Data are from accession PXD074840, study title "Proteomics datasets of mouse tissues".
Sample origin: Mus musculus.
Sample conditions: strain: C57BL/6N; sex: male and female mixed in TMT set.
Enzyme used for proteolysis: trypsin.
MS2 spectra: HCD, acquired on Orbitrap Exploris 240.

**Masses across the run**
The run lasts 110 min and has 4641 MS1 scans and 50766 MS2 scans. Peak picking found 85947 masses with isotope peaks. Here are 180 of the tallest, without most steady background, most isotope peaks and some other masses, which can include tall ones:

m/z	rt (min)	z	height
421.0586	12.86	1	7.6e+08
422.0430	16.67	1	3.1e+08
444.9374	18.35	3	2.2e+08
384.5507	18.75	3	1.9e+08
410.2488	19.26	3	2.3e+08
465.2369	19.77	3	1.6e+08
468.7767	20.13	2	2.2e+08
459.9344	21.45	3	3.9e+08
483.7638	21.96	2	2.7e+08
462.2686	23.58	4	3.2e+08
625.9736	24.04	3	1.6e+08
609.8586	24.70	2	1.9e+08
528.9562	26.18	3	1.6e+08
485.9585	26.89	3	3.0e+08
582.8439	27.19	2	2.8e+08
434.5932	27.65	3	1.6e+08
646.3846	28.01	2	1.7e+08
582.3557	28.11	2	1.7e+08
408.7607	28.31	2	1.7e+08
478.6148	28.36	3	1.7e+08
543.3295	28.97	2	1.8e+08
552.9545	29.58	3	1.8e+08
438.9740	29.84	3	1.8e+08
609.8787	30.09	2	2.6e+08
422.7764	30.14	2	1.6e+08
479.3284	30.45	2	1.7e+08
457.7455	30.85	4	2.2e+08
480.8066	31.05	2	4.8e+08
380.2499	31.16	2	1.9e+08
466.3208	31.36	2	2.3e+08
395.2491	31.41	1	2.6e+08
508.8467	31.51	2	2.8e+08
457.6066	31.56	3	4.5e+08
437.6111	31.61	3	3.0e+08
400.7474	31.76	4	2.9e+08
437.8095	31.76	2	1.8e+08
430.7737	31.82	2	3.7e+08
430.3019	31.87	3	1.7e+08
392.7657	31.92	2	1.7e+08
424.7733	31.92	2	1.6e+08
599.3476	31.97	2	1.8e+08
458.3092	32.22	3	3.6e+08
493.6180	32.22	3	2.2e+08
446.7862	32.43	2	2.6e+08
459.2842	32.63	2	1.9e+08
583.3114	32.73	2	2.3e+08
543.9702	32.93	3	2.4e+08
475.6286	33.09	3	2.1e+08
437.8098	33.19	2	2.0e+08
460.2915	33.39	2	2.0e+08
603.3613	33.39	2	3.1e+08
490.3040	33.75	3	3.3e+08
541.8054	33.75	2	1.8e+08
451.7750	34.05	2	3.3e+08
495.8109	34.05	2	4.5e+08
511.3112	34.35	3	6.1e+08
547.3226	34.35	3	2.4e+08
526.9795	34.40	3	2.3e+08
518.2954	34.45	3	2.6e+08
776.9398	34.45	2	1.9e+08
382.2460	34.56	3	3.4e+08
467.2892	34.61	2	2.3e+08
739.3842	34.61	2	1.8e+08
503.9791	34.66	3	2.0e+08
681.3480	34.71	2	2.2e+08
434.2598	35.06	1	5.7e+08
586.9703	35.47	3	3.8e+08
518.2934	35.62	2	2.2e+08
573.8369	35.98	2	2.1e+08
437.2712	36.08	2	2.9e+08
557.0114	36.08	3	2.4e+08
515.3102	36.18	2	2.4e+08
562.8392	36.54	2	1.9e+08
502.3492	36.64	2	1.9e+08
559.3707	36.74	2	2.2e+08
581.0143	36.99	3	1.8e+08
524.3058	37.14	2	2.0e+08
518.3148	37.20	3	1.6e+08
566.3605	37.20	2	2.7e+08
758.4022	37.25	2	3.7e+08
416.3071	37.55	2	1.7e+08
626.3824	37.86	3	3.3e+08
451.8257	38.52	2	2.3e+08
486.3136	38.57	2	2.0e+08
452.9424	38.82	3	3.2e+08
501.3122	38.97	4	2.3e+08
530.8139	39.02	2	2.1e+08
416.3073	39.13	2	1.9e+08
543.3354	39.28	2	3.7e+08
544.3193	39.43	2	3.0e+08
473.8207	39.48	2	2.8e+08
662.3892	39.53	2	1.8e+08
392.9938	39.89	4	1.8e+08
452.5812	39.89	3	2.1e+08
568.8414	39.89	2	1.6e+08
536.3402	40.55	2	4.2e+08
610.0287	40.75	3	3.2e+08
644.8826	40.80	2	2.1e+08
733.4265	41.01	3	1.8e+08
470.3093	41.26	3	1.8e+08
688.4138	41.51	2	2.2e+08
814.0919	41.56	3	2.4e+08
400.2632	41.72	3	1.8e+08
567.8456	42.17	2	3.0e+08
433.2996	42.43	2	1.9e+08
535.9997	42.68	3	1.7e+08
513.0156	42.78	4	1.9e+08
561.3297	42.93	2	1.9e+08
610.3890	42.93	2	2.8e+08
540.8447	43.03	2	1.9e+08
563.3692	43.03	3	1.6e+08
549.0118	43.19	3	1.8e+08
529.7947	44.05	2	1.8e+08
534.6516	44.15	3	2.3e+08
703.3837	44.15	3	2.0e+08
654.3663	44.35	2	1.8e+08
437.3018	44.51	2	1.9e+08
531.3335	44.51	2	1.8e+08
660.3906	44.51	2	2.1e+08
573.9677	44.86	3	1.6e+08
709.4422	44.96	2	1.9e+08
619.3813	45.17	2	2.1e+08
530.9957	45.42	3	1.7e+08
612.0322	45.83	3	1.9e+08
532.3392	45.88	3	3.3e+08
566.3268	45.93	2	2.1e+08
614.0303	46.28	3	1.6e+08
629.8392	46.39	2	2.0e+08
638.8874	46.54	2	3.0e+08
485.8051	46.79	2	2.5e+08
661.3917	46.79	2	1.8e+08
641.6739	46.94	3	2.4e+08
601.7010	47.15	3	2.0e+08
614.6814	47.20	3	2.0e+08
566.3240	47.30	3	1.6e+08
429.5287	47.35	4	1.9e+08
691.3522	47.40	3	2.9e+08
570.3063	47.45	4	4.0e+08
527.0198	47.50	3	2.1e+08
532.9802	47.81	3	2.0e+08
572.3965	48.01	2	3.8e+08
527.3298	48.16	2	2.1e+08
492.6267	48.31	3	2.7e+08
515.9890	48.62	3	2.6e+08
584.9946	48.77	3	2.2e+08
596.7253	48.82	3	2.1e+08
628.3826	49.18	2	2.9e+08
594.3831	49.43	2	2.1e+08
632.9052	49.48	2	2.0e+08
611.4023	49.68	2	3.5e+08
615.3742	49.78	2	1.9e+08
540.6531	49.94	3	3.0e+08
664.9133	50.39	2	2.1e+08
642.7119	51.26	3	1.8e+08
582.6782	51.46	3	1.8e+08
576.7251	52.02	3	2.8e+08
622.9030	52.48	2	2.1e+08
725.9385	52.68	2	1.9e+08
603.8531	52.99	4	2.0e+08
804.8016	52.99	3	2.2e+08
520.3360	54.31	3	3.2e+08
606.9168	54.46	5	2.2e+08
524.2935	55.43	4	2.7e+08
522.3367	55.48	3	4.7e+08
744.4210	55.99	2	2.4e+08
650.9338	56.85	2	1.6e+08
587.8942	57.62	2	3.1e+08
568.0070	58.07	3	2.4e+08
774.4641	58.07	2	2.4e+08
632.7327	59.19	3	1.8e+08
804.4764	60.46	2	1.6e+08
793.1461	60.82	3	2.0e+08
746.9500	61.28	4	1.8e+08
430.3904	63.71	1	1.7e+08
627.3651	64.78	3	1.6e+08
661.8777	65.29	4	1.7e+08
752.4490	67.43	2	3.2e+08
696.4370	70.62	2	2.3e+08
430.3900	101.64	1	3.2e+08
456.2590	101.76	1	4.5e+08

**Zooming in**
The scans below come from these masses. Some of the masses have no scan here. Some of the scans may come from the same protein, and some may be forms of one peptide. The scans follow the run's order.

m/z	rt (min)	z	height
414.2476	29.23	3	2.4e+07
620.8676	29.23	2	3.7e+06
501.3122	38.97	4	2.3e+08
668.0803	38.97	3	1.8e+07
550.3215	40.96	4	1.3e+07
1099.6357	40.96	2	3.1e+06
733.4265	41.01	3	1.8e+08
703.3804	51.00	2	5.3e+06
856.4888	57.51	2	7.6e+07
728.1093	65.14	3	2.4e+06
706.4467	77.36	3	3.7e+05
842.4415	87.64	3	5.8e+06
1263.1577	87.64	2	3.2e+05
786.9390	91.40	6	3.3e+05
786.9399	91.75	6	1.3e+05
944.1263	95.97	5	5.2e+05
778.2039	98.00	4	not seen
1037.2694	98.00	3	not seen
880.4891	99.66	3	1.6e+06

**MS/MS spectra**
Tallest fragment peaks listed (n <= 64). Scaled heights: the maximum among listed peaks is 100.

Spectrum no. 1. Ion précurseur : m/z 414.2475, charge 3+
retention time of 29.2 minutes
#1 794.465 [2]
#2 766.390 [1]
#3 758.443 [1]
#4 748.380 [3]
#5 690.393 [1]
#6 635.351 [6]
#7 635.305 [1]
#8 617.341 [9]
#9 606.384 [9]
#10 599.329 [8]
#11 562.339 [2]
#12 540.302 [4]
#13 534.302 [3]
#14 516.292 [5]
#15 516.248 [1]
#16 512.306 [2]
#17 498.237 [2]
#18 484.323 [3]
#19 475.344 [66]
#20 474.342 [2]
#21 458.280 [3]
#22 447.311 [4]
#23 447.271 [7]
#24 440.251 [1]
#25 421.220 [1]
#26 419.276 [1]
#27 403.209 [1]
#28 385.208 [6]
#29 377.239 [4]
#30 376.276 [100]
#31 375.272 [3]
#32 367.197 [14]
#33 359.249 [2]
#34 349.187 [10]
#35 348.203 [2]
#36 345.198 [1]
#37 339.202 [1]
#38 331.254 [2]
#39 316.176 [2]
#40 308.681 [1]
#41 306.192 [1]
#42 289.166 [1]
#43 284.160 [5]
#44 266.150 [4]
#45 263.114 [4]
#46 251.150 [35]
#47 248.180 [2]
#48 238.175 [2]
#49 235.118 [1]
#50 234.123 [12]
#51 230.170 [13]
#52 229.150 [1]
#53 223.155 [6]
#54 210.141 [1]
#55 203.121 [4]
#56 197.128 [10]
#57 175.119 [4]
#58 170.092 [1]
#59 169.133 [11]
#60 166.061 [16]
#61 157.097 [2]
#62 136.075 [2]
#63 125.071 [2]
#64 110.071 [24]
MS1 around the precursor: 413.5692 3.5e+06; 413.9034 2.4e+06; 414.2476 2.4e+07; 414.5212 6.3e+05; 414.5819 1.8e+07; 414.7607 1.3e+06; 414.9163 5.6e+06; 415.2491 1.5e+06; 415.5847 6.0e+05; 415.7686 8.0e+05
Labelled peaks: 376.276 -> y1 +K[+229.1629], 475.344 -> y2 +V, 238.175 -> y2(2+), 606.384 -> y3 +M, 794.465 -> y5 +ST, 251.150 -> b2 +IH, 348.203 -> b3 +P, 447.271 -> b4 +V, 534.302 -> b5 +S, 635.351 -> b6 +T, 766.390 -> b7 +M, 359.249 -> y1-NH3, 516.292 -> b5-H2O, 617.341 -> b6-H2O, 748.380 -> b7-H2O, 223.155 -> a2, 419.276 -> a4, 169.133 -> int. PV-CO, 197.128 -> int. PV, 235.118 -> int. HP, 266.150 -> int. PVS-H2O, 284.160 -> int. PVS, 385.208 -> int. PVST, 421.220 -> int. HPVS, 516.248 -> int. PVSTM, 110.071 -> immonium H, 230.170 -> intact tag
Hits:
1. IHPVSTMVK[+229.1629] (secure)
Protein: L-lactate dehydrogenase B chain (Ldhb, P16125)

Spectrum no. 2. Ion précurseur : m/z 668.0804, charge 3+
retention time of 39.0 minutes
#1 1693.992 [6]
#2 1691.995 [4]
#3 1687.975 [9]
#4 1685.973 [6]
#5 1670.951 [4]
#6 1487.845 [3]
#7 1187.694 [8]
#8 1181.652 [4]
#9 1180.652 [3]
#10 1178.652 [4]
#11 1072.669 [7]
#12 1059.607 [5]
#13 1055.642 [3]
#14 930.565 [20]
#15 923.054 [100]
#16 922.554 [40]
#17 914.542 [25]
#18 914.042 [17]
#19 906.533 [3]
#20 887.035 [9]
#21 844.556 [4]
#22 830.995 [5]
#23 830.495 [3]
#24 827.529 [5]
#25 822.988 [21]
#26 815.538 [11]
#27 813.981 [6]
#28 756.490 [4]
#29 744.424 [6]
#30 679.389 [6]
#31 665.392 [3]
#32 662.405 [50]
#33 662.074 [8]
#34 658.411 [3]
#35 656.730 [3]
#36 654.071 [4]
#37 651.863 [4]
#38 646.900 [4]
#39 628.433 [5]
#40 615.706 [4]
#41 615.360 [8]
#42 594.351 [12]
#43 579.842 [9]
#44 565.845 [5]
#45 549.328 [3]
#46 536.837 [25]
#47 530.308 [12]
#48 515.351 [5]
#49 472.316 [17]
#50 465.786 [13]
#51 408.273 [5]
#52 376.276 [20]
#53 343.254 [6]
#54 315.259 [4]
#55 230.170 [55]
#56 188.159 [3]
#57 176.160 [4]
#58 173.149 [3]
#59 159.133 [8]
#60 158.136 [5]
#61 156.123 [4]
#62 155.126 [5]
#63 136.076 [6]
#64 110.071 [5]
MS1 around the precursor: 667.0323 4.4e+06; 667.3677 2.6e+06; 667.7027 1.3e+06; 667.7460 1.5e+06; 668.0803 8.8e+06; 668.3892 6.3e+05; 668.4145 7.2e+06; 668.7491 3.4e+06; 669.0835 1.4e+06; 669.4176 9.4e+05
Labelled peaks: 376.276 -> y1 +K[+229.1629], 844.556 -> y5, 472.316 -> y6(2+) +V, 1072.669 -> y7 +E, 536.837 -> y7(2+), 1187.694 -> y8 +D, 594.351 -> y8(2+), 651.863 -> y9(2+) +D, 830.495 -> y10(2+) +K[+229.1629], 343.254 -> b1 +[+229.1629]-L, 815.538 -> b3 +K[+229.1629]D, 408.273 -> b3(2+), 930.565 -> b4 +D, 465.786 -> b4(2+), 1059.607 -> b5 +E, 530.308 -> b5(2+), 579.842 -> b6(2+) +V, 615.360 -> b7(2+) +A, 679.389 -> b8(2+) +Q, 813.981 -> b10(2+) +LR, 515.351 -> y2-NH3, 628.433 -> y3-NH3, 756.490 -> y4-NH3, 827.529 -> y5-NH3, 1055.642 -> y7-NH3, 315.259 -> a1, 662.074 -> parent-H2O(3+), 662.405 -> parent-NH3(3+), 230.170 -> intact tag, 830.995 -> y10(2+) 13C
Hits:
1. [+229.1629]-LK[+229.1629]DDEVAQLRK[+229.1629] (secure)
Protein: L-lactate dehydrogenase B chain (Ldhb, P16125)

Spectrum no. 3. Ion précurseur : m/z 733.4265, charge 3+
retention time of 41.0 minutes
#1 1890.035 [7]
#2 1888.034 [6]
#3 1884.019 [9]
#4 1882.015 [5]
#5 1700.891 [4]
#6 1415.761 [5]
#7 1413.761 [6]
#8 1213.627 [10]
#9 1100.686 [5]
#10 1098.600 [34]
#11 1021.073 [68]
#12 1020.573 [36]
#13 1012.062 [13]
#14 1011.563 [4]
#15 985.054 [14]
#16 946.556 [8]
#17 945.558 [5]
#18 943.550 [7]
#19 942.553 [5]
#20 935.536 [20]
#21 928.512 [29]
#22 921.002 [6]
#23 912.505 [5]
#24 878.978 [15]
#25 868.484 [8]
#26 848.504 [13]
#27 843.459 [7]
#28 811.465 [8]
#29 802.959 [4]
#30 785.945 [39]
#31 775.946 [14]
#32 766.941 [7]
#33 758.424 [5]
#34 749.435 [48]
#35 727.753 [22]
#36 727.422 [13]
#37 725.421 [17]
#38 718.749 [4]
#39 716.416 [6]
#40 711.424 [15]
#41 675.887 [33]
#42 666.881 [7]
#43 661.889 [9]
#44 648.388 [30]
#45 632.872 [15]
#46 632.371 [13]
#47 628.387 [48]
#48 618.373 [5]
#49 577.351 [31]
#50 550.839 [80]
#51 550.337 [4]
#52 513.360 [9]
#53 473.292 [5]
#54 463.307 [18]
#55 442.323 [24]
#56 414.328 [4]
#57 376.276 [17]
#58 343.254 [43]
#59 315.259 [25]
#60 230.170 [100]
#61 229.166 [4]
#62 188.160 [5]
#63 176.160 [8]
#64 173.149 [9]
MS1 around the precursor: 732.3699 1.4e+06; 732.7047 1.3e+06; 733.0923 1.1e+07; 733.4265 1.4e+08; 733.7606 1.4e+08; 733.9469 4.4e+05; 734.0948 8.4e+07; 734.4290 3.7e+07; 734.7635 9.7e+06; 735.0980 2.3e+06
Labelled peaks: 376.276 -> y1 +K[+229.1629], 463.307 -> y2 +S, 577.351 -> y3 +N, 648.388 -> y4 +A, 749.435 -> y5 +T, 848.504 -> y6 +V, 935.536 -> y7 +S, 1098.600 -> y8 +Y, 1213.627 -> y9 +D, 785.945 -> y10(2+) +K[+229.1629], 843.459 -> y11(2+) +D, 878.978 -> y12(2+) +A, 928.512 -> y13(2+) +V, 343.254 -> b1 +[+229.1629]-I, 442.323 -> b2 +V, 513.360 -> b3 +A, 628.387 -> b4 +D, 550.839 -> b6(2+) +K[+229.1629]D, 632.371 -> b7(2+) +Y, 675.887 -> b8(2+) +S, 725.421 -> b9(2+) +V, 775.946 -> b10(2+) +T, 811.465 -> b11(2+) +A, 868.484 -> b12(2+) +N, 666.881 -> b8-H2O(2+), 716.416 -> b9-H2O(2+), 766.941 -> b10-H2O(2+), 315.259 -> a1, 414.328 -> a2, 727.422 -> parent-H2O(3+), 727.753 -> parent-NH3(3+), 473.292 -> int. DK[+229.1629], 230.170 -> intact tag, 632.872 -> b7(2+) 13C
Hits:
1. [+229.1629]-IVADK[+229.1629]DYSVTANSK[+229.1629] (secure)
Protein: L-lactate dehydrogenase B chain (Ldhb, P16125)

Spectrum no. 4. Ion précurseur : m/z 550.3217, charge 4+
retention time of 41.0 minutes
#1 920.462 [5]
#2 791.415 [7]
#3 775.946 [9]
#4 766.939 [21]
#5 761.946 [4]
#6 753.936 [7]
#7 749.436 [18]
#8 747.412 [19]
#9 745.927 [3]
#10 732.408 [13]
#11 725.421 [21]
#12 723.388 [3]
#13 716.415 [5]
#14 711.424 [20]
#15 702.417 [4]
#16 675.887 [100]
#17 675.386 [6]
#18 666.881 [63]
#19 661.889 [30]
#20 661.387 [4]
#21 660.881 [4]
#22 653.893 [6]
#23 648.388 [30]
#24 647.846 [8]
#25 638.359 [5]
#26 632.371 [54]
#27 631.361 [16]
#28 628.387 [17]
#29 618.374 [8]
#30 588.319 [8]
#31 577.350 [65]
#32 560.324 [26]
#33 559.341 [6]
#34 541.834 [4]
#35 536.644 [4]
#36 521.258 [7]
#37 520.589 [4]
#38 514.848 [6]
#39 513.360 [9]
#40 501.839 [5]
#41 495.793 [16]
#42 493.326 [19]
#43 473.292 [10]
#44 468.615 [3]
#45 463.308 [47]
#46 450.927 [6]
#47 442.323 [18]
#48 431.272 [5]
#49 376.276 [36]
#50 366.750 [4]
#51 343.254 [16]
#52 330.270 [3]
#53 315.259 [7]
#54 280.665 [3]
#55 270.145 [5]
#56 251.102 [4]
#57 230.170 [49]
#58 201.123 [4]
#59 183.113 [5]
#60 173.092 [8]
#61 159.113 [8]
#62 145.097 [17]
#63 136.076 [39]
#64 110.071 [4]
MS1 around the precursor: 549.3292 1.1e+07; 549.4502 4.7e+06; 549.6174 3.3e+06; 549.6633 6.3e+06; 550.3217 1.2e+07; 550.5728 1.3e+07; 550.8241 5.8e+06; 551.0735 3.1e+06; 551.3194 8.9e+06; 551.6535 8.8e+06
The same neutral mass as scan 3, at another charge and at about the same time. The peaks in common include that scan's b8(2+), b9(2+), b10(2+), y1, y2, y3, y4 and y5.
Labelled peaks: 376.276 -> y1 +K[+229.1629], 463.308 -> y2 +S, 577.350 -> y3 +N, 648.388 -> y4 +A, 749.436 -> y5 +T, 343.254 -> b1 +[+229.1629]-I, 442.323 -> b2 +V, 513.360 -> b3 +A, 628.387 -> b4 +D, 493.326 -> b5(2+) +K[+229.1629], 632.371 -> b7(2+) +DY, 675.887 -> b8(2+) +S, 725.421 -> b9(2+) +V, 775.946 -> b10(2+) +T, 559.341 -> y3-H2O, 560.324 -> y3-NH3, 280.665 -> y3-NH3(2+), 631.361 -> y4-NH3, 732.408 -> y5-NH3, 541.834 -> b6-H2O(2+), 666.881 -> b8-H2O(2+), 716.415 -> b9-H2O(2+), 766.939 -> b10-H2O(2+), 315.259 -> a1, 145.097 -> int. TA-CO, 173.092 -> int. TA, 183.113 -> int. VT-H2O, 201.123 -> int. VT, 251.102 -> int. YS, 473.292 -> int. DK[+229.1629], 588.319 -> int. DK[+229.1629]D, 723.388 -> int. K[+229.1629]DYS, 136.076 -> immonium Y, 230.170 -> intact tag
Hits:
1. [+229.1629]-IVADK[+229.1629]DYSVTANSK[+229.1629] (secure)
Protein: L-lactate dehydrogenase B chain (Ldhb, P16125)

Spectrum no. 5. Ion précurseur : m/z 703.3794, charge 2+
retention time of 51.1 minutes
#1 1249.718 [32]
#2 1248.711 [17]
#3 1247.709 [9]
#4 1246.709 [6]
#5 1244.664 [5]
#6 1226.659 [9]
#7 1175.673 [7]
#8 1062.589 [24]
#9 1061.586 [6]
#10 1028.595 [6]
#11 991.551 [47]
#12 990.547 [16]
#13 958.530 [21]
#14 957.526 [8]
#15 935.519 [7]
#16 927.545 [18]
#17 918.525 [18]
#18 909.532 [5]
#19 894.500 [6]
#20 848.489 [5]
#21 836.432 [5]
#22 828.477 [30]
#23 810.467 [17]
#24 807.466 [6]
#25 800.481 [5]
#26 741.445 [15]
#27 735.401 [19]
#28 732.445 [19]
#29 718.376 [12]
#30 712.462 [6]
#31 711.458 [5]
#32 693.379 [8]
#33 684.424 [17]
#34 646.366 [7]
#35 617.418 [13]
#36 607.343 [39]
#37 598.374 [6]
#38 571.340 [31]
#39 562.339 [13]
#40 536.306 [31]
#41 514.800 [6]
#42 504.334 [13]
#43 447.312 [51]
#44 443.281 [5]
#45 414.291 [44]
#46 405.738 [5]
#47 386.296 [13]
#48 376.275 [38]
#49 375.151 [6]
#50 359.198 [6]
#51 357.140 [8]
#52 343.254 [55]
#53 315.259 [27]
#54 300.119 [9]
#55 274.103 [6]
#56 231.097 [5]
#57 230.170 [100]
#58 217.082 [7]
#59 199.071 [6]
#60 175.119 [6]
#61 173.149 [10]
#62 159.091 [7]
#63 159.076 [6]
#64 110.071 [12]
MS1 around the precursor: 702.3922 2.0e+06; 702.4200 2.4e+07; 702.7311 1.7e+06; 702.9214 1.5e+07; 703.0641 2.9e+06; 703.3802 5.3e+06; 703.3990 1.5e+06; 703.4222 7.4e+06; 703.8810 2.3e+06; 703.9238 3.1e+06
Labelled peaks: 376.275 -> y1 +K[+229.1629], 504.334 -> y2 +Q, 617.418 -> y3 +I, 732.445 -> y4 +D, 918.525 -> y5 +W, 159.076 -> b2 +SA, 274.103 -> b3 +D, 375.151 -> b4 +T, 357.140 -> b4-H2O, 159.091 -> immonium W, 230.170 -> intact tag
Hits:
1. SADTLWDIQK[+229.1629] (probable)
Protein: L-lactate dehydrogenase B chain (Ldhb, P16125)

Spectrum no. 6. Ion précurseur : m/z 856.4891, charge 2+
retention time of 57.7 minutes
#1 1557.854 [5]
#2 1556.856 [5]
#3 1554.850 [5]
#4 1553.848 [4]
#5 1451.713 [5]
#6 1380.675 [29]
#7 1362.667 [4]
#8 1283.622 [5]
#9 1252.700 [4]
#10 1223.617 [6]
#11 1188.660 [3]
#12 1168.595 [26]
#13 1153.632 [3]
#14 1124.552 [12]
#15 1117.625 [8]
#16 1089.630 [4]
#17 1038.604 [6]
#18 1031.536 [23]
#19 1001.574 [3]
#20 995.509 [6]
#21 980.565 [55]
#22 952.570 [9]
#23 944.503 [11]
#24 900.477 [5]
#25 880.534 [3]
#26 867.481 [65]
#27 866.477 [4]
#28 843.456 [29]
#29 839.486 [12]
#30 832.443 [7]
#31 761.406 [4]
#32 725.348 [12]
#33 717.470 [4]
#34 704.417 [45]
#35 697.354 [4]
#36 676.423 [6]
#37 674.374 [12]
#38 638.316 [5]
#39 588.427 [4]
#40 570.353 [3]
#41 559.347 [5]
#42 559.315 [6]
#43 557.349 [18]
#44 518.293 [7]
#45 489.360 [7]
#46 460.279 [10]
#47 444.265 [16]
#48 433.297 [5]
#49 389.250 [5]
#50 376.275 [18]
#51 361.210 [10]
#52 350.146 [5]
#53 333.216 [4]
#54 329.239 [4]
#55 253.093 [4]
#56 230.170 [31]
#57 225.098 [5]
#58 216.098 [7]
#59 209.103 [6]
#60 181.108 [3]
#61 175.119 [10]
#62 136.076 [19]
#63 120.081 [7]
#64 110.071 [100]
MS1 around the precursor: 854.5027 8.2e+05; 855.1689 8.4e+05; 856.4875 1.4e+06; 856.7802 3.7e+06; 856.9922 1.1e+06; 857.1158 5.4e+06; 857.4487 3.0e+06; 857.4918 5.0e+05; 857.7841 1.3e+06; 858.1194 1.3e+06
Labelled peaks: 376.275 -> y1 +K[+229.1629], 489.360 -> y2 +I, 588.427 -> y3 +V, 717.470 -> y4 +E, 880.534 -> y5 +Y, 1038.604 -> y7 +SA, 1153.632 -> y8 +D, 1252.700 -> y9 +V, 361.210 -> b1 +[+229.1629]-M, 460.279 -> b2 +V, 559.347 -> b3 +V, 674.374 -> b4 +D, 761.406 -> b5 +S, 832.443 -> b6 +A, 995.509 -> b7 +Y, 1124.552 -> b8 +E, 1223.617 -> b9 +V, 333.216 -> a1, 136.076 -> immonium Y, 230.170 -> intact tag
Hits:
1. [+229.1629]-MVVDSAYEVIK[+229.1629] (secure)
Protein: L-lactate dehydrogenase B chain (Ldhb, P16125)
Another precursor seems to contribute: [+229.1629]-VDLFYLHAPDHSTPVEETLR/3 at m/z 856.78, with 175.119 -> y1, 389.250 -> y3, 444.265 -> b2, 518.293 -> y4, 557.349 -> b3, 704.417 -> b4, 843.456 -> y7, 867.481 -> b5, 944.503 -> y8, 980.565 -> b6, 1031.536 -> y9, 1117.625 -> b7, 1168.595 -> y10, 1188.660 -> b8, 1283.622 -> y11, 1380.675 -> y12, 1451.713 -> y13

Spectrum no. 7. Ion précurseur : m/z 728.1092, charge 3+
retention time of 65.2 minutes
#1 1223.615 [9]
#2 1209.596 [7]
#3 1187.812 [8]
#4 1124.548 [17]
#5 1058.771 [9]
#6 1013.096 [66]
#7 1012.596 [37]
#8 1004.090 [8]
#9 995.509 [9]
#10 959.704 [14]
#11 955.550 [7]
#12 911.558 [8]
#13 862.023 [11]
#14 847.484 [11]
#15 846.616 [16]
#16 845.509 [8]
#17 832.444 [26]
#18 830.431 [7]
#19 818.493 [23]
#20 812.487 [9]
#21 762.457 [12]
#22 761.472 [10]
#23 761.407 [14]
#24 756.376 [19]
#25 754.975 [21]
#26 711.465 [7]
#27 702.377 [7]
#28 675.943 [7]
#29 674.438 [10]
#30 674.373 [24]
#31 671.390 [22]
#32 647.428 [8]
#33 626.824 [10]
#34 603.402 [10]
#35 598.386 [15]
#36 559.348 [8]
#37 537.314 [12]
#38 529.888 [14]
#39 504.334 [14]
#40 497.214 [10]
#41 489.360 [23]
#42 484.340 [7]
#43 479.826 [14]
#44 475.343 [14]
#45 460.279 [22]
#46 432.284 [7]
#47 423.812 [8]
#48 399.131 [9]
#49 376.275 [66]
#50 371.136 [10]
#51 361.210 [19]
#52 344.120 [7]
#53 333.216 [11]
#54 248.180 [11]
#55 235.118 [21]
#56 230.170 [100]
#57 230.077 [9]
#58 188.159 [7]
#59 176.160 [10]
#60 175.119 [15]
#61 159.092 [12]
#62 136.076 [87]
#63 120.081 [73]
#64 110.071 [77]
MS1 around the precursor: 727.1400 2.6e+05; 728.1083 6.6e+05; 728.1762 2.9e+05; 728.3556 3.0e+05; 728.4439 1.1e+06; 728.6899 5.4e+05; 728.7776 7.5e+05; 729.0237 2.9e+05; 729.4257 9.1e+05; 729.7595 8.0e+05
Compared with scan 6, the neutral mass is about 470.34 Da heavier. The peaks in common include that scan's b4, b5, b6, b7, b8, b9, y1 and y2. Shifted by that mass: scan 6's y3 to 1058.771 (y5 here), y4 to 1187.812 (y6 here).
Labelled peaks: 376.275 -> y1 +K[+229.1629], 489.360 -> y2 +L, 846.616 -> y3 +K[+229.1629], 423.812 -> y3(2+), 959.704 -> y4 +I, 1058.771 -> y5 +V, 529.888 -> y5(2+), 1187.812 -> y6 +E, 675.943 -> y7(2+) +Y, 711.465 -> y8(2+) +A, 754.975 -> y9(2+) +S, 812.487 -> y10(2+) +D, 862.023 -> y11(2+) +V, 911.558 -> y12(2+) +V, 361.210 -> b1 +[+229.1629]-M, 460.279 -> b2 +V, 559.348 -> b3 +V, 674.373 -> b4 +D, 761.407 -> b5 +S, 832.444 -> b6 +A, 995.509 -> b7 +Y, 1124.548 -> b8 +E, 1223.615 -> b9 +V, 847.484 -> b11(2+) +IK[+229.1629], 333.216 -> a1, 432.284 -> a2, 136.076 -> immonium Y, 230.170 -> intact tag
Hits:
1. [+229.1629]-MVVDSAYEVIK[+229.1629]LK[+229.1629] (secure)
Protein: L-lactate dehydrogenase B chain (Ldhb, P16125)

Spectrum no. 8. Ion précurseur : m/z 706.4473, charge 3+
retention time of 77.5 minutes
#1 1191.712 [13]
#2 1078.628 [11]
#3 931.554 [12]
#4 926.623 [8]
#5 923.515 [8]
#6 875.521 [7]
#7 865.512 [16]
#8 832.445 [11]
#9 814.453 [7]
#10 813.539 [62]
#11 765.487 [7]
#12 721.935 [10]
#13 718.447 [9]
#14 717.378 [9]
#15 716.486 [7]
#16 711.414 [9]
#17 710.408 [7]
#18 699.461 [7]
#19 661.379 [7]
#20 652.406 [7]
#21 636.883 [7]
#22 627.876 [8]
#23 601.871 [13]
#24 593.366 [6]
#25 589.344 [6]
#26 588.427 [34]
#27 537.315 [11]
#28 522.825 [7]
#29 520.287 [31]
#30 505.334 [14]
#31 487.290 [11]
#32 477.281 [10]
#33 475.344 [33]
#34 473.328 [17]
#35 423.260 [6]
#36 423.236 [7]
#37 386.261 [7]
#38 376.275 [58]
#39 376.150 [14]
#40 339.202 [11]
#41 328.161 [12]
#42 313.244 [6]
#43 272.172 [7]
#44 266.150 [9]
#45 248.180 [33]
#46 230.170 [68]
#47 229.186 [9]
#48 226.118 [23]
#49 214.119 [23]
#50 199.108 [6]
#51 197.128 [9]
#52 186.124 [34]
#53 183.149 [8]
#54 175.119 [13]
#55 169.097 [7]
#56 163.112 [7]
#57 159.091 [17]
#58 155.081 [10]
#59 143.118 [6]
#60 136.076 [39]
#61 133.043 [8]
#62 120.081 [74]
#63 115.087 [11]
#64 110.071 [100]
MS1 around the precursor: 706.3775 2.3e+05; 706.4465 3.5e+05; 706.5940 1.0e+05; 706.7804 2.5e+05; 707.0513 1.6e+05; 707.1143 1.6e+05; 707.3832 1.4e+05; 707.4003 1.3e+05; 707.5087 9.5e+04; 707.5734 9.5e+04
Labelled peaks: 376.275 -> y1 +K[+229.1629], 475.344 -> y2 +V, 588.427 -> y3 +I, 716.486 -> y4 +Q, 813.539 -> y5 +P, 926.623 -> y6 +I, 214.119 -> b2 +NV, 328.161 -> b3 +N, 931.554 -> b6 +VFK[+229.1629], 1078.628 -> b7 +F, 1191.712 -> b8 +I, 699.461 -> y4-NH3, 186.124 -> a2, 339.202 -> int. IPQ, 652.406 -> int. FK[+229.1629]F, 718.447 -> int. NVFK[+229.1629], 765.487 -> int. FK[+229.1629]FI, 120.081 -> immonium F, 230.170 -> intact tag
Hits:
1. NVNVFK[+229.1629]FIIPQIVK[+229.1629] (secure)
Protein: L-lactate dehydrogenase B chain (Ldhb, P16125)

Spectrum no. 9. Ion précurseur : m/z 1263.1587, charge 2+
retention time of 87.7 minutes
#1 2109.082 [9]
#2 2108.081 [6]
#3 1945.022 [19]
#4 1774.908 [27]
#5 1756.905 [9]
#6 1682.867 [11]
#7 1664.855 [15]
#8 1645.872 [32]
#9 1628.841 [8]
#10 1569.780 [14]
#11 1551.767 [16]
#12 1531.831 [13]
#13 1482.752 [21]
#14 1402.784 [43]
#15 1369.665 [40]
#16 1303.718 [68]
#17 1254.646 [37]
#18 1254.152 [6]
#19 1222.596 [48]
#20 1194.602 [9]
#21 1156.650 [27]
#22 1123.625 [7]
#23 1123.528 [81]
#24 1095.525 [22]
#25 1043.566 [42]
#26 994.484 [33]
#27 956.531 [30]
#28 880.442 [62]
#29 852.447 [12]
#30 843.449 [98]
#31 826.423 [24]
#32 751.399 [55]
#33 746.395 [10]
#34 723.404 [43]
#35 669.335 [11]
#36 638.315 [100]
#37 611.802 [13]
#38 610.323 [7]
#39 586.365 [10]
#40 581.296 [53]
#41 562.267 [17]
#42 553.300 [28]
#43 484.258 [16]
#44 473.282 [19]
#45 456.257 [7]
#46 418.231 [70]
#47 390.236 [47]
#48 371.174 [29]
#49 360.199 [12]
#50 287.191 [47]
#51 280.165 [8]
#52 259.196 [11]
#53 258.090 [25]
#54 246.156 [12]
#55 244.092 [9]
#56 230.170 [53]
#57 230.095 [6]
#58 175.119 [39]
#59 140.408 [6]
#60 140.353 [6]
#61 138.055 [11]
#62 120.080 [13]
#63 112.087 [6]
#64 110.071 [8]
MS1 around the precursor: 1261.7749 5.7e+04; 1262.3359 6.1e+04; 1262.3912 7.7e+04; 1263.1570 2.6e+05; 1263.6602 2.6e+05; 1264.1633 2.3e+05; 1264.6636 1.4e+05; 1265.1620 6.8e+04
Labelled peaks: 175.119 -> y1 +R, 246.156 -> y2 +A, 360.199 -> y3 +N, 473.282 -> y4 +L, 586.365 -> y5 +I, 746.395 -> y6 +C[+57.0215], 843.449 -> y7 +P, 956.531 -> y8 +L, 1043.566 -> y9 +S, 1156.650 -> y10 +L, 1303.718 -> y11 +F, 1402.784 -> y12 +V, 1531.831 -> y13 +E, 1645.872 -> y14 +N, 1774.908 -> y15 +E, 1945.022 -> y17 +GI, 2108.081 -> y18 +Y, 287.191 -> b1 +[+229.1629]-G, 418.231 -> b2 +M, 581.296 -> b3 +Y, 638.315 -> b4 +G, 751.399 -> b5 +I, 880.442 -> b6 +E, 994.484 -> b7 +N, 1123.528 -> b8 +E, 1222.596 -> b9 +V, 1369.665 -> b10 +F, 1482.752 -> b11 +L, 1569.780 -> b12 +S, 1682.867 -> b13 +L, 456.257 -> y4-NH3, 826.423 -> y7-NH3, 1628.841 -> y14-NH3, 1756.905 -> y15-H2O, 1551.767 -> b12-H2O, 1664.855 -> b13-H2O, 259.196 -> a1, 390.236 -> a2, 553.300 -> a3, 610.323 -> a4, 723.404 -> a5, 852.447 -> a6, 1194.602 -> a9, 1254.152 -> parent-H2O(2+), 1254.646 -> parent-NH3(2+), 230.095 -> int. PC[+57.0215]-CO, 244.092 -> int. EN, 258.090 -> int. PC[+57.0215], 371.174 -> int. LPC[+57.0215], 484.258 -> int. LPC[+57.0215]I, 669.335 -> int. PC[+57.0215]ILNA, 112.087 -> immonium R-NH3, 120.080 -> immonium F, 230.170 -> intact tag, 2109.082 -> y18 13C
Hits:
1. [+229.1629]-GMYGIENEVFLSLPC[+57.0215]ILNAR (secure)
Protein: L-lactate dehydrogenase B chain (Ldhb, P16125)

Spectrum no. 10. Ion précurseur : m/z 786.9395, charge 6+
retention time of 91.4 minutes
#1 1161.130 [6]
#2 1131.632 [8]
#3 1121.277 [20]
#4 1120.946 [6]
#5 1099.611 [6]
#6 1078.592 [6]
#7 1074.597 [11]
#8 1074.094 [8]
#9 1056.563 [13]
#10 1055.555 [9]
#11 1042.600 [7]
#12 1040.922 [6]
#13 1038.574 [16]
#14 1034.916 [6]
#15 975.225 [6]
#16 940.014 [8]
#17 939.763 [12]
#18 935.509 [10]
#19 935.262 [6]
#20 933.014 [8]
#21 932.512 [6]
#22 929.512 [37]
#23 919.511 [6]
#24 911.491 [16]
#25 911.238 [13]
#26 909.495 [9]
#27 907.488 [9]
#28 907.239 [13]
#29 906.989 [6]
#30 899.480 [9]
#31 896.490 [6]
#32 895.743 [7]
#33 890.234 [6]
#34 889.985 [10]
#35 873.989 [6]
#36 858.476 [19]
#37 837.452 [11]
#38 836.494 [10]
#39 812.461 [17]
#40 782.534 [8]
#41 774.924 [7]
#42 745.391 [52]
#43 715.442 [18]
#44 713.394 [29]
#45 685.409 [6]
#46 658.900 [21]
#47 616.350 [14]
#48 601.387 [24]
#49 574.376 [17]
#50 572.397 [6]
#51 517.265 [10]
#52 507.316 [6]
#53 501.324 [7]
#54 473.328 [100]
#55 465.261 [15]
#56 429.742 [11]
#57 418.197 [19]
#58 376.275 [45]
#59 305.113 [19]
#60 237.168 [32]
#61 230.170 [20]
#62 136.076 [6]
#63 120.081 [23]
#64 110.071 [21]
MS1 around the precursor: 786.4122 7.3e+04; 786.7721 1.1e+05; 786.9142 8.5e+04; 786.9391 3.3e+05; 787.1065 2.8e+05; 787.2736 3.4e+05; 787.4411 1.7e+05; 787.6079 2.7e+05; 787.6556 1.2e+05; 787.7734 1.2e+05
Labelled peaks: 376.275 -> y1 +K[+229.1629], 473.328 -> y2 +P, 237.168 -> y2(2+), 574.376 -> y3 +T, 1121.277 -> y23(3+), 501.324 -> b3 +[+229.1629]-SLA, 616.350 -> b4 +D, 745.391 -> b5 +E, 858.476 -> b6 +L, 929.512 -> b7 +A, 1042.600 -> b8 +L, 1120.946 -> b24(3+), 685.409 -> y4-NH3, 110.071 -> immonium H, 120.081 -> immonium F, 230.170 -> intact tag
Hits:
1. [+229.1629]-SLADELALVDVLEDK[+229.1629]LK[+229.1629]GEMM[+15.9949]DLQHGSLFLQTPK[+229.1629] (uncertain)
2. [+229.1629]-SLADELALVDVLEDK[+229.1629]LK[+229.1629]GEM[+15.9949]MDLQHGSLFLQTPK[+229.1629] (uncertain)
Protein: L-lactate dehydrogenase B chain (Ldhb, P16125)

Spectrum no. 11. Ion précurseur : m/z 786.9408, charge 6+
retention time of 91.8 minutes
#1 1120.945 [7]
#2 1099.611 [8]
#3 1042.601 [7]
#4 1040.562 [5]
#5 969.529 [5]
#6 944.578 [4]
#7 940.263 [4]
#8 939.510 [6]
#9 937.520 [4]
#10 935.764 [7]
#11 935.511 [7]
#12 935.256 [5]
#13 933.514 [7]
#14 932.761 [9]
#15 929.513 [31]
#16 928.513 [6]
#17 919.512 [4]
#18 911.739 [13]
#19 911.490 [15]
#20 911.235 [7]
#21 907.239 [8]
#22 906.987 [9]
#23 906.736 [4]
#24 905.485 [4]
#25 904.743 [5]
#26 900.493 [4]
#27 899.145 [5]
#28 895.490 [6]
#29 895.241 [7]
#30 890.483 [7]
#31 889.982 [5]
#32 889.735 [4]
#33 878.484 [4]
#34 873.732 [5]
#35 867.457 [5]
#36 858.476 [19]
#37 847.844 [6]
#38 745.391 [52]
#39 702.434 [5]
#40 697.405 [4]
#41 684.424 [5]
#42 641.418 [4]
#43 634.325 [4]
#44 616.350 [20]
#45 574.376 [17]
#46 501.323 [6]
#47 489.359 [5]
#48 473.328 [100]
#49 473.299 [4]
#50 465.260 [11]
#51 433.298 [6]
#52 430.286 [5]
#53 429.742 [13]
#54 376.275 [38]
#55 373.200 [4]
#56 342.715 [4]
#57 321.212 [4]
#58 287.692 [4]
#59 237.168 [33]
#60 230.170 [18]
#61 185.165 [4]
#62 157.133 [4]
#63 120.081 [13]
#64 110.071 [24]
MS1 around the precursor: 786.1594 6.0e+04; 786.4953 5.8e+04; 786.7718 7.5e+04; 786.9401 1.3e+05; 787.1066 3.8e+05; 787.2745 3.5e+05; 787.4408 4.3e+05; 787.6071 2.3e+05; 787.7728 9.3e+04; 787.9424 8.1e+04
Labelled peaks: 376.275 -> y1 +K[+229.1629], 473.328 -> y2 +P, 237.168 -> y2(2+), 574.376 -> y3 +T, 287.692 -> y3(2+), 702.434 -> y4 +Q, 430.286 -> b2 +[+229.1629]-SL, 501.323 -> b3 +A, 616.350 -> b4 +D, 745.391 -> b5 +E, 858.476 -> b6 +L, 929.513 -> b7 +A, 1042.601 -> b8 +L, 1040.562 -> b22(3+), 1120.945 -> b24(3+) +LQ, 684.424 -> y4-H2O, 342.715 -> y4-H2O(2+), 944.578 -> y6-H2O, 110.071 -> immonium H, 120.081 -> immonium F, 230.170 -> intact tag
Hits:
1. [+229.1629]-SLADELALVDVLEDK[+229.1629]LK[+229.1629]GEMM[+15.9949]DLQHGSLFLQTPK[+229.1629] (uncertain)
2. [+229.1629]-SLADELALVDVLEDK[+229.1629]LK[+229.1629]GEM[+15.9949]MDLQHGSLFLQTPK[+229.1629] (uncertain)
Protein: L-lactate dehydrogenase B chain (Ldhb, P16125)

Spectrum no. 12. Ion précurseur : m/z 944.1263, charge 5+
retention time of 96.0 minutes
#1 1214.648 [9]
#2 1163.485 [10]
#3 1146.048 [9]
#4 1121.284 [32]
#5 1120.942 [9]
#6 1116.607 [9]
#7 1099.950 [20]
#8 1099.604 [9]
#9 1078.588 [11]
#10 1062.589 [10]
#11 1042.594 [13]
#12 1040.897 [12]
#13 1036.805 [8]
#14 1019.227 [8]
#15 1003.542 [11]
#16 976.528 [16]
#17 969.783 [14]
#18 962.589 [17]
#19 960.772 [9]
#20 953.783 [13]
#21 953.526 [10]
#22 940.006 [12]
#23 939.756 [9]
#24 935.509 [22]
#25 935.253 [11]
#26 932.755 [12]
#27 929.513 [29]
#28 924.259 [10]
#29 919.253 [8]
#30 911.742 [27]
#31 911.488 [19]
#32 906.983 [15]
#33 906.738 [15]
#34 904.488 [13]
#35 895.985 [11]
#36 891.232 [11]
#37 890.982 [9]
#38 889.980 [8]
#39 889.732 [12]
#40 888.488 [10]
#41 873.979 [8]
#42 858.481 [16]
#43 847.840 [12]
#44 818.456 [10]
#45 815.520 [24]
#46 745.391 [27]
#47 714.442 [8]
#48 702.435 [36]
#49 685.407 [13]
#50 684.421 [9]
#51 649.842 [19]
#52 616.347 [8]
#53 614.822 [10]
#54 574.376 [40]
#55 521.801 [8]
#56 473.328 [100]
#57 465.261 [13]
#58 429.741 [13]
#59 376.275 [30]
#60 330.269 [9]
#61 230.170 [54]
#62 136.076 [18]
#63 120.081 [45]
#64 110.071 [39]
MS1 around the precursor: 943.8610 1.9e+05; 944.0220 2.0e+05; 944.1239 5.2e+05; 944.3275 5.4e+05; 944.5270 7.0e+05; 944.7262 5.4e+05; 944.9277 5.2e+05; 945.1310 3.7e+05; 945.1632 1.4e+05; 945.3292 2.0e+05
Labelled peaks: 376.275 -> y1 +K[+229.1629], 473.328 -> y2 +P, 574.376 -> y3 +T, 702.435 -> y4 +Q, 815.520 -> y5 +L, 962.589 -> y6 +F, 1121.284 -> y23(3+), 616.347 -> b4, 745.391 -> b5 +E, 858.481 -> b6 +L, 929.513 -> b7 +A, 1042.594 -> b8 +L, 1120.942 -> b24(3+), 1214.648 -> b27(3+) +HGS, 684.421 -> y4-H2O, 685.407 -> y4-NH3, 110.071 -> immonium H, 120.081 -> immonium F, 230.170 -> intact tag
Hits:
1. [+229.1629]-SLADELALVDVLEDK[+229.1629]LK[+229.1629]GEMM[+15.9949]DLQHGSLFLQTPK[+229.1629] (uncertain)
2. [+229.1629]-SLADELALVDVLEDK[+229.1629]LK[+229.1629]GEM[+15.9949]MDLQHGSLFLQTPK[+229.1629] (uncertain)
Protein: L-lactate dehydrogenase B chain (Ldhb, P16125)

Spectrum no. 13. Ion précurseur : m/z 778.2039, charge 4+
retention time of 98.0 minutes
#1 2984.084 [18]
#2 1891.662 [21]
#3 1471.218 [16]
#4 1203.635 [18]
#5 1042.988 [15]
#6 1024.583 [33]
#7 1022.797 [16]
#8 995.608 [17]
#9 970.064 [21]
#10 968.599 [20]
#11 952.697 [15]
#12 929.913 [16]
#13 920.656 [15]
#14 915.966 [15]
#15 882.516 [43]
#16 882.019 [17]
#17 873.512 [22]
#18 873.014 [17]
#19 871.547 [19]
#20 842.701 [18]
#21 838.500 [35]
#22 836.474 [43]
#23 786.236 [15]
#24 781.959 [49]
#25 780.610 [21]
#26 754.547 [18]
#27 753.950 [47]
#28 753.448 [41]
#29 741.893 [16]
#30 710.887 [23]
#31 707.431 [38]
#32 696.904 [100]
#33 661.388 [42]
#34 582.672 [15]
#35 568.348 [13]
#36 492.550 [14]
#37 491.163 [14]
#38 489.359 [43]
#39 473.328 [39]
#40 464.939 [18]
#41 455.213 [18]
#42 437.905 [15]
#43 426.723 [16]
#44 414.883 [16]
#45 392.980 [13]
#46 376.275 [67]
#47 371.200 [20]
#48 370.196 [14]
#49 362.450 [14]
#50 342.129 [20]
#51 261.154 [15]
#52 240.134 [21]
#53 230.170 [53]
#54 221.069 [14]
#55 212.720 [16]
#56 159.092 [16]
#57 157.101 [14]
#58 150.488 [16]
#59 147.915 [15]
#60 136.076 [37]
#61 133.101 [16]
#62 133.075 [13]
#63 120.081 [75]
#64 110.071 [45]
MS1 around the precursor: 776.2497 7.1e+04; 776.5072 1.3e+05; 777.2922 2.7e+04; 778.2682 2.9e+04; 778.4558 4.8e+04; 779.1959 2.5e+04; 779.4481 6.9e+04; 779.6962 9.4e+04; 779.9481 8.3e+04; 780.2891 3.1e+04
Labelled peaks: 376.275 -> y1 +K[+229.1629], 489.359 -> y2 +L, 707.431 -> y4 +SM, 836.474 -> y5 +E, 568.348 -> b6(2+), 661.388 -> b7(2+) +W, 696.904 -> b8(2+) +A, 753.448 -> b9(2+) +I, 781.959 -> b10(2+) +G, 838.500 -> b11(2+) +L, 882.019 -> b12(2+) +S, 1024.583 -> b15(2+) +VAD, 873.014 -> b12-H2O(2+), 136.076 -> immonium Y, 159.092 -> immonium W, 230.170 -> intact tag, 753.950 -> b9(2+) 13C, 873.512 -> b12-H2O(2+) 13C
Hits:
1. [+229.1629]-LK[+229.1629]GYTNWAIGLSVADLIESMLK[+229.1629] (secure)
Protein: L-lactate dehydrogenase B chain (Ldhb, P16125)

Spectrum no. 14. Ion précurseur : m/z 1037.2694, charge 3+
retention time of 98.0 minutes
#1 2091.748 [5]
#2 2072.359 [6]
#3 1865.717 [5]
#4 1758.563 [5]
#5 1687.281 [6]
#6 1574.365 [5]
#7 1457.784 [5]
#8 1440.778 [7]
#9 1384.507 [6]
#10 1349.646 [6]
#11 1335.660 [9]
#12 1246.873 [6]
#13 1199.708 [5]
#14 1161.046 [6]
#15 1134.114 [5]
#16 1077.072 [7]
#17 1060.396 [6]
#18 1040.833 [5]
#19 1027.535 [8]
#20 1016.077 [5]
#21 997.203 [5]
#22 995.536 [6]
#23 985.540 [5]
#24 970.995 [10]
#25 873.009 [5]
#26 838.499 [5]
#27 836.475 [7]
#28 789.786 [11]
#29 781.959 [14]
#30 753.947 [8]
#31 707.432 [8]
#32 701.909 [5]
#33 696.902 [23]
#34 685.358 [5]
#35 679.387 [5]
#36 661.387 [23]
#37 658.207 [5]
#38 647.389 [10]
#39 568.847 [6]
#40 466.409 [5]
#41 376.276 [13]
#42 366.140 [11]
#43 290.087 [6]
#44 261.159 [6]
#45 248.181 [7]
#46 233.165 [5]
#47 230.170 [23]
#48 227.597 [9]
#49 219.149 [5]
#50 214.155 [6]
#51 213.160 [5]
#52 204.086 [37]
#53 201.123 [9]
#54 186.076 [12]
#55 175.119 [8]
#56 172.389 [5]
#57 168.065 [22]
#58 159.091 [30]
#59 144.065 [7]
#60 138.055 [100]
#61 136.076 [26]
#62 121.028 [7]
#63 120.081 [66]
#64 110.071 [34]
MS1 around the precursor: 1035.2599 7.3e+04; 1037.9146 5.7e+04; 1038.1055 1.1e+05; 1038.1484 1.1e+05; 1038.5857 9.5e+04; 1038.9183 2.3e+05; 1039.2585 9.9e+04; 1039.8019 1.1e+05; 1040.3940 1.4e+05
The same neutral mass as scan 13, at another charge and at about the same time. Shared peaks include scan 13's b7(2+), b8(2+), b10(2+), b11(2+), y1, y4 and y5.
Labelled peaks: 376.276 -> y1 +K[+229.1629], 707.432 -> y4 +SML, 836.475 -> y5 +E, 661.387 -> b7(2+), 696.902 -> b8(2+) +A, 781.959 -> b10(2+) +IG, 838.499 -> b11(2+) +L, 873.009 -> b12-H2O(2+), 1016.077 -> b15-NH3(2+), 136.076 -> immonium Y, 159.091 -> immonium W, 230.170 -> intact tag
Hits:
1. [+229.1629]-LK[+229.1629]GYTNWAIGLSVADLIESMLK[+229.1629] (probable)
Protein: L-lactate dehydrogenase B chain (Ldhb, P16125)

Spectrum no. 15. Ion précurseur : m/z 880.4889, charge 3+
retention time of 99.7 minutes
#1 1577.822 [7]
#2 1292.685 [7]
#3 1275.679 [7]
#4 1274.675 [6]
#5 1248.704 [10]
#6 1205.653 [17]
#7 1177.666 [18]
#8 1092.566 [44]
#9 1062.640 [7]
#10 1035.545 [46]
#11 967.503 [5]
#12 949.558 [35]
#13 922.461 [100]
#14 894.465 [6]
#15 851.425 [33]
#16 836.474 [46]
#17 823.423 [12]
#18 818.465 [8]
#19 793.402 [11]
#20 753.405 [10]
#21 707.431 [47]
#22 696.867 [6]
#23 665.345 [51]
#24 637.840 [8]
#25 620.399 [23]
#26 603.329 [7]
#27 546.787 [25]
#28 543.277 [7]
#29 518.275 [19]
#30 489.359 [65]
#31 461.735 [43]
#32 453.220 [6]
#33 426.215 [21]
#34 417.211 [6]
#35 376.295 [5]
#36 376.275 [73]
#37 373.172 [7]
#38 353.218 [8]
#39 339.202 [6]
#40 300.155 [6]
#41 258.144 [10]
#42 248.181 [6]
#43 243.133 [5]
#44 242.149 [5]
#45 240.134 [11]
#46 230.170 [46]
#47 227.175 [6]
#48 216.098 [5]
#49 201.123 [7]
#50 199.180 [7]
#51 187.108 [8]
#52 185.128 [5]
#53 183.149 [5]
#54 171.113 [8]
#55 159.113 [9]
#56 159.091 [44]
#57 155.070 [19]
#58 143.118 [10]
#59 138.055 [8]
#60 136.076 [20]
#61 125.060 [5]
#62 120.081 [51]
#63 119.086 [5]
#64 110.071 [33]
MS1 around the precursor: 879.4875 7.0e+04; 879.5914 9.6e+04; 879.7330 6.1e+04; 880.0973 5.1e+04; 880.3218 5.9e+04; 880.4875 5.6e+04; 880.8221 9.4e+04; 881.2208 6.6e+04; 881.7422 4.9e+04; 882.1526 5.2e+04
Against scan 14, this peptide measures about 470.34 Da lighter. The peaks in common include that scan's y1, y4 and y5.
Labelled peaks: 376.275 -> y1 +K[+229.1629], 489.359 -> y2 +L, 620.399 -> y3 +M, 707.431 -> y4 +S, 836.474 -> y5 +E, 949.558 -> y6 +I, 1062.640 -> y7 +L, 1177.666 -> y8 +D, 1248.704 -> y9 +A, 665.345 -> b4, 851.425 -> b5 +W, 922.461 -> b6 +A, 1035.545 -> b7 +I, 1092.566 -> b8 +G, 1205.653 -> b9 +L, 1292.685 -> b10 +S, 1577.822 -> b13 +VAD, 818.465 -> y5-H2O, 1274.675 -> b10-H2O, 894.465 -> a6, 143.118 -> int. IG-CO, 159.113 -> int. SV-CO, 171.113 -> int. IG, 185.128 -> int. AI, 187.108 -> int. SV, 199.180 -> int. LI-CO, 201.123 -> int. LS, 216.098 -> int. TN, 227.175 -> int. LI, 240.134 -> int. GLS-H2O, 242.149 -> int. AIG, 243.133 -> int. IE, 258.144 -> int. GLS, 300.155 -> int. ADL, 373.172 -> int. SVAD, 136.076 -> immonium Y, 159.091 -> immonium W, 230.170 -> intact tag, 1275.679 -> b10-H2O 13C
Hits:
1. [+229.1629]-GYTNWAIGLSVADLIESMLK[+229.1629] (secure)
Protein: L-lactate dehydrogenase B chain (Ldhb, P16125)

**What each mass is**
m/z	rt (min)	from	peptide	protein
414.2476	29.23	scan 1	IHPVSTMVK[+229.1629]	Ldhb
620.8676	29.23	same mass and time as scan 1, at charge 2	IHPVSTMVK[+229.1629]	Ldhb
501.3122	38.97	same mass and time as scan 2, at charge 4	[+229.1629]-LK[+229.1629]DDEVAQLRK[+229.1629]	Ldhb
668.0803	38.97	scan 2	[+229.1629]-LK[+229.1629]DDEVAQLRK[+229.1629]	Ldhb
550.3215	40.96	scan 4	[+229.1629]-IVADK[+229.1629]DYSVTANSK[+229.1629]	Ldhb
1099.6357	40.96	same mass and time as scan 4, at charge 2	[+229.1629]-IVADK[+229.1629]DYSVTANSK[+229.1629]	Ldhb
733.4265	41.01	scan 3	[+229.1629]-IVADK[+229.1629]DYSVTANSK[+229.1629]	Ldhb
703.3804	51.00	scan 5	SADTLWDIQK[+229.1629]	Ldhb
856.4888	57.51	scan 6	[+229.1629]-MVVDSAYEVIK[+229.1629]	Ldhb
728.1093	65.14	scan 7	[+229.1629]-MVVDSAYEVIK[+229.1629]LK[+229.1629]	Ldhb
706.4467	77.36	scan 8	NVNVFK[+229.1629]FIIPQIVK[+229.1629]	Ldhb
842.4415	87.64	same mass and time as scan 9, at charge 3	[+229.1629]-GMYGIENEVFLSLPC[+57.0215]ILNAR	Ldhb
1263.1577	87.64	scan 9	[+229.1629]-GMYGIENEVFLSLPC[+57.0215]ILNAR	Ldhb
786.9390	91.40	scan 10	[+229.1629]-SLADELALVDVLEDK[+229.1629]LK[+229.1629]GEMM[+15.9949]DLQHGSLFLQTPK[+229.1629] (site uncertain)	Ldhb
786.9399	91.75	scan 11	[+229.1629]-SLADELALVDVLEDK[+229.1629]LK[+229.1629]GEMM[+15.9949]DLQHGSLFLQTPK[+229.1629] (site uncertain)	Ldhb
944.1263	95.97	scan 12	[+229.1629]-SLADELALVDVLEDK[+229.1629]LK[+229.1629]GEMM[+15.9949]DLQHGSLFLQTPK[+229.1629] (site uncertain)	Ldhb
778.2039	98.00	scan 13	[+229.1629]-LK[+229.1629]GYTNWAIGLSVADLIESMLK[+229.1629]	Ldhb
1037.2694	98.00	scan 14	[+229.1629]-LK[+229.1629]GYTNWAIGLSVADLIESMLK[+229.1629]	Ldhb
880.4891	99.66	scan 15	[+229.1629]-GYTNWAIGLSVADLIESMLK[+229.1629]	Ldhb

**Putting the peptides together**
- Scans 1, 2, 3, 4, 5, 6, 7, 8, 9, 10, 11, 12, 13, 14 and 15: 11 peptides of L-lactate dehydrogenase B chain (Ldhb, P16125). These scans cover residues 44-91, 114-127, 234-266, 271-299 and 309-329 of its 334 residues.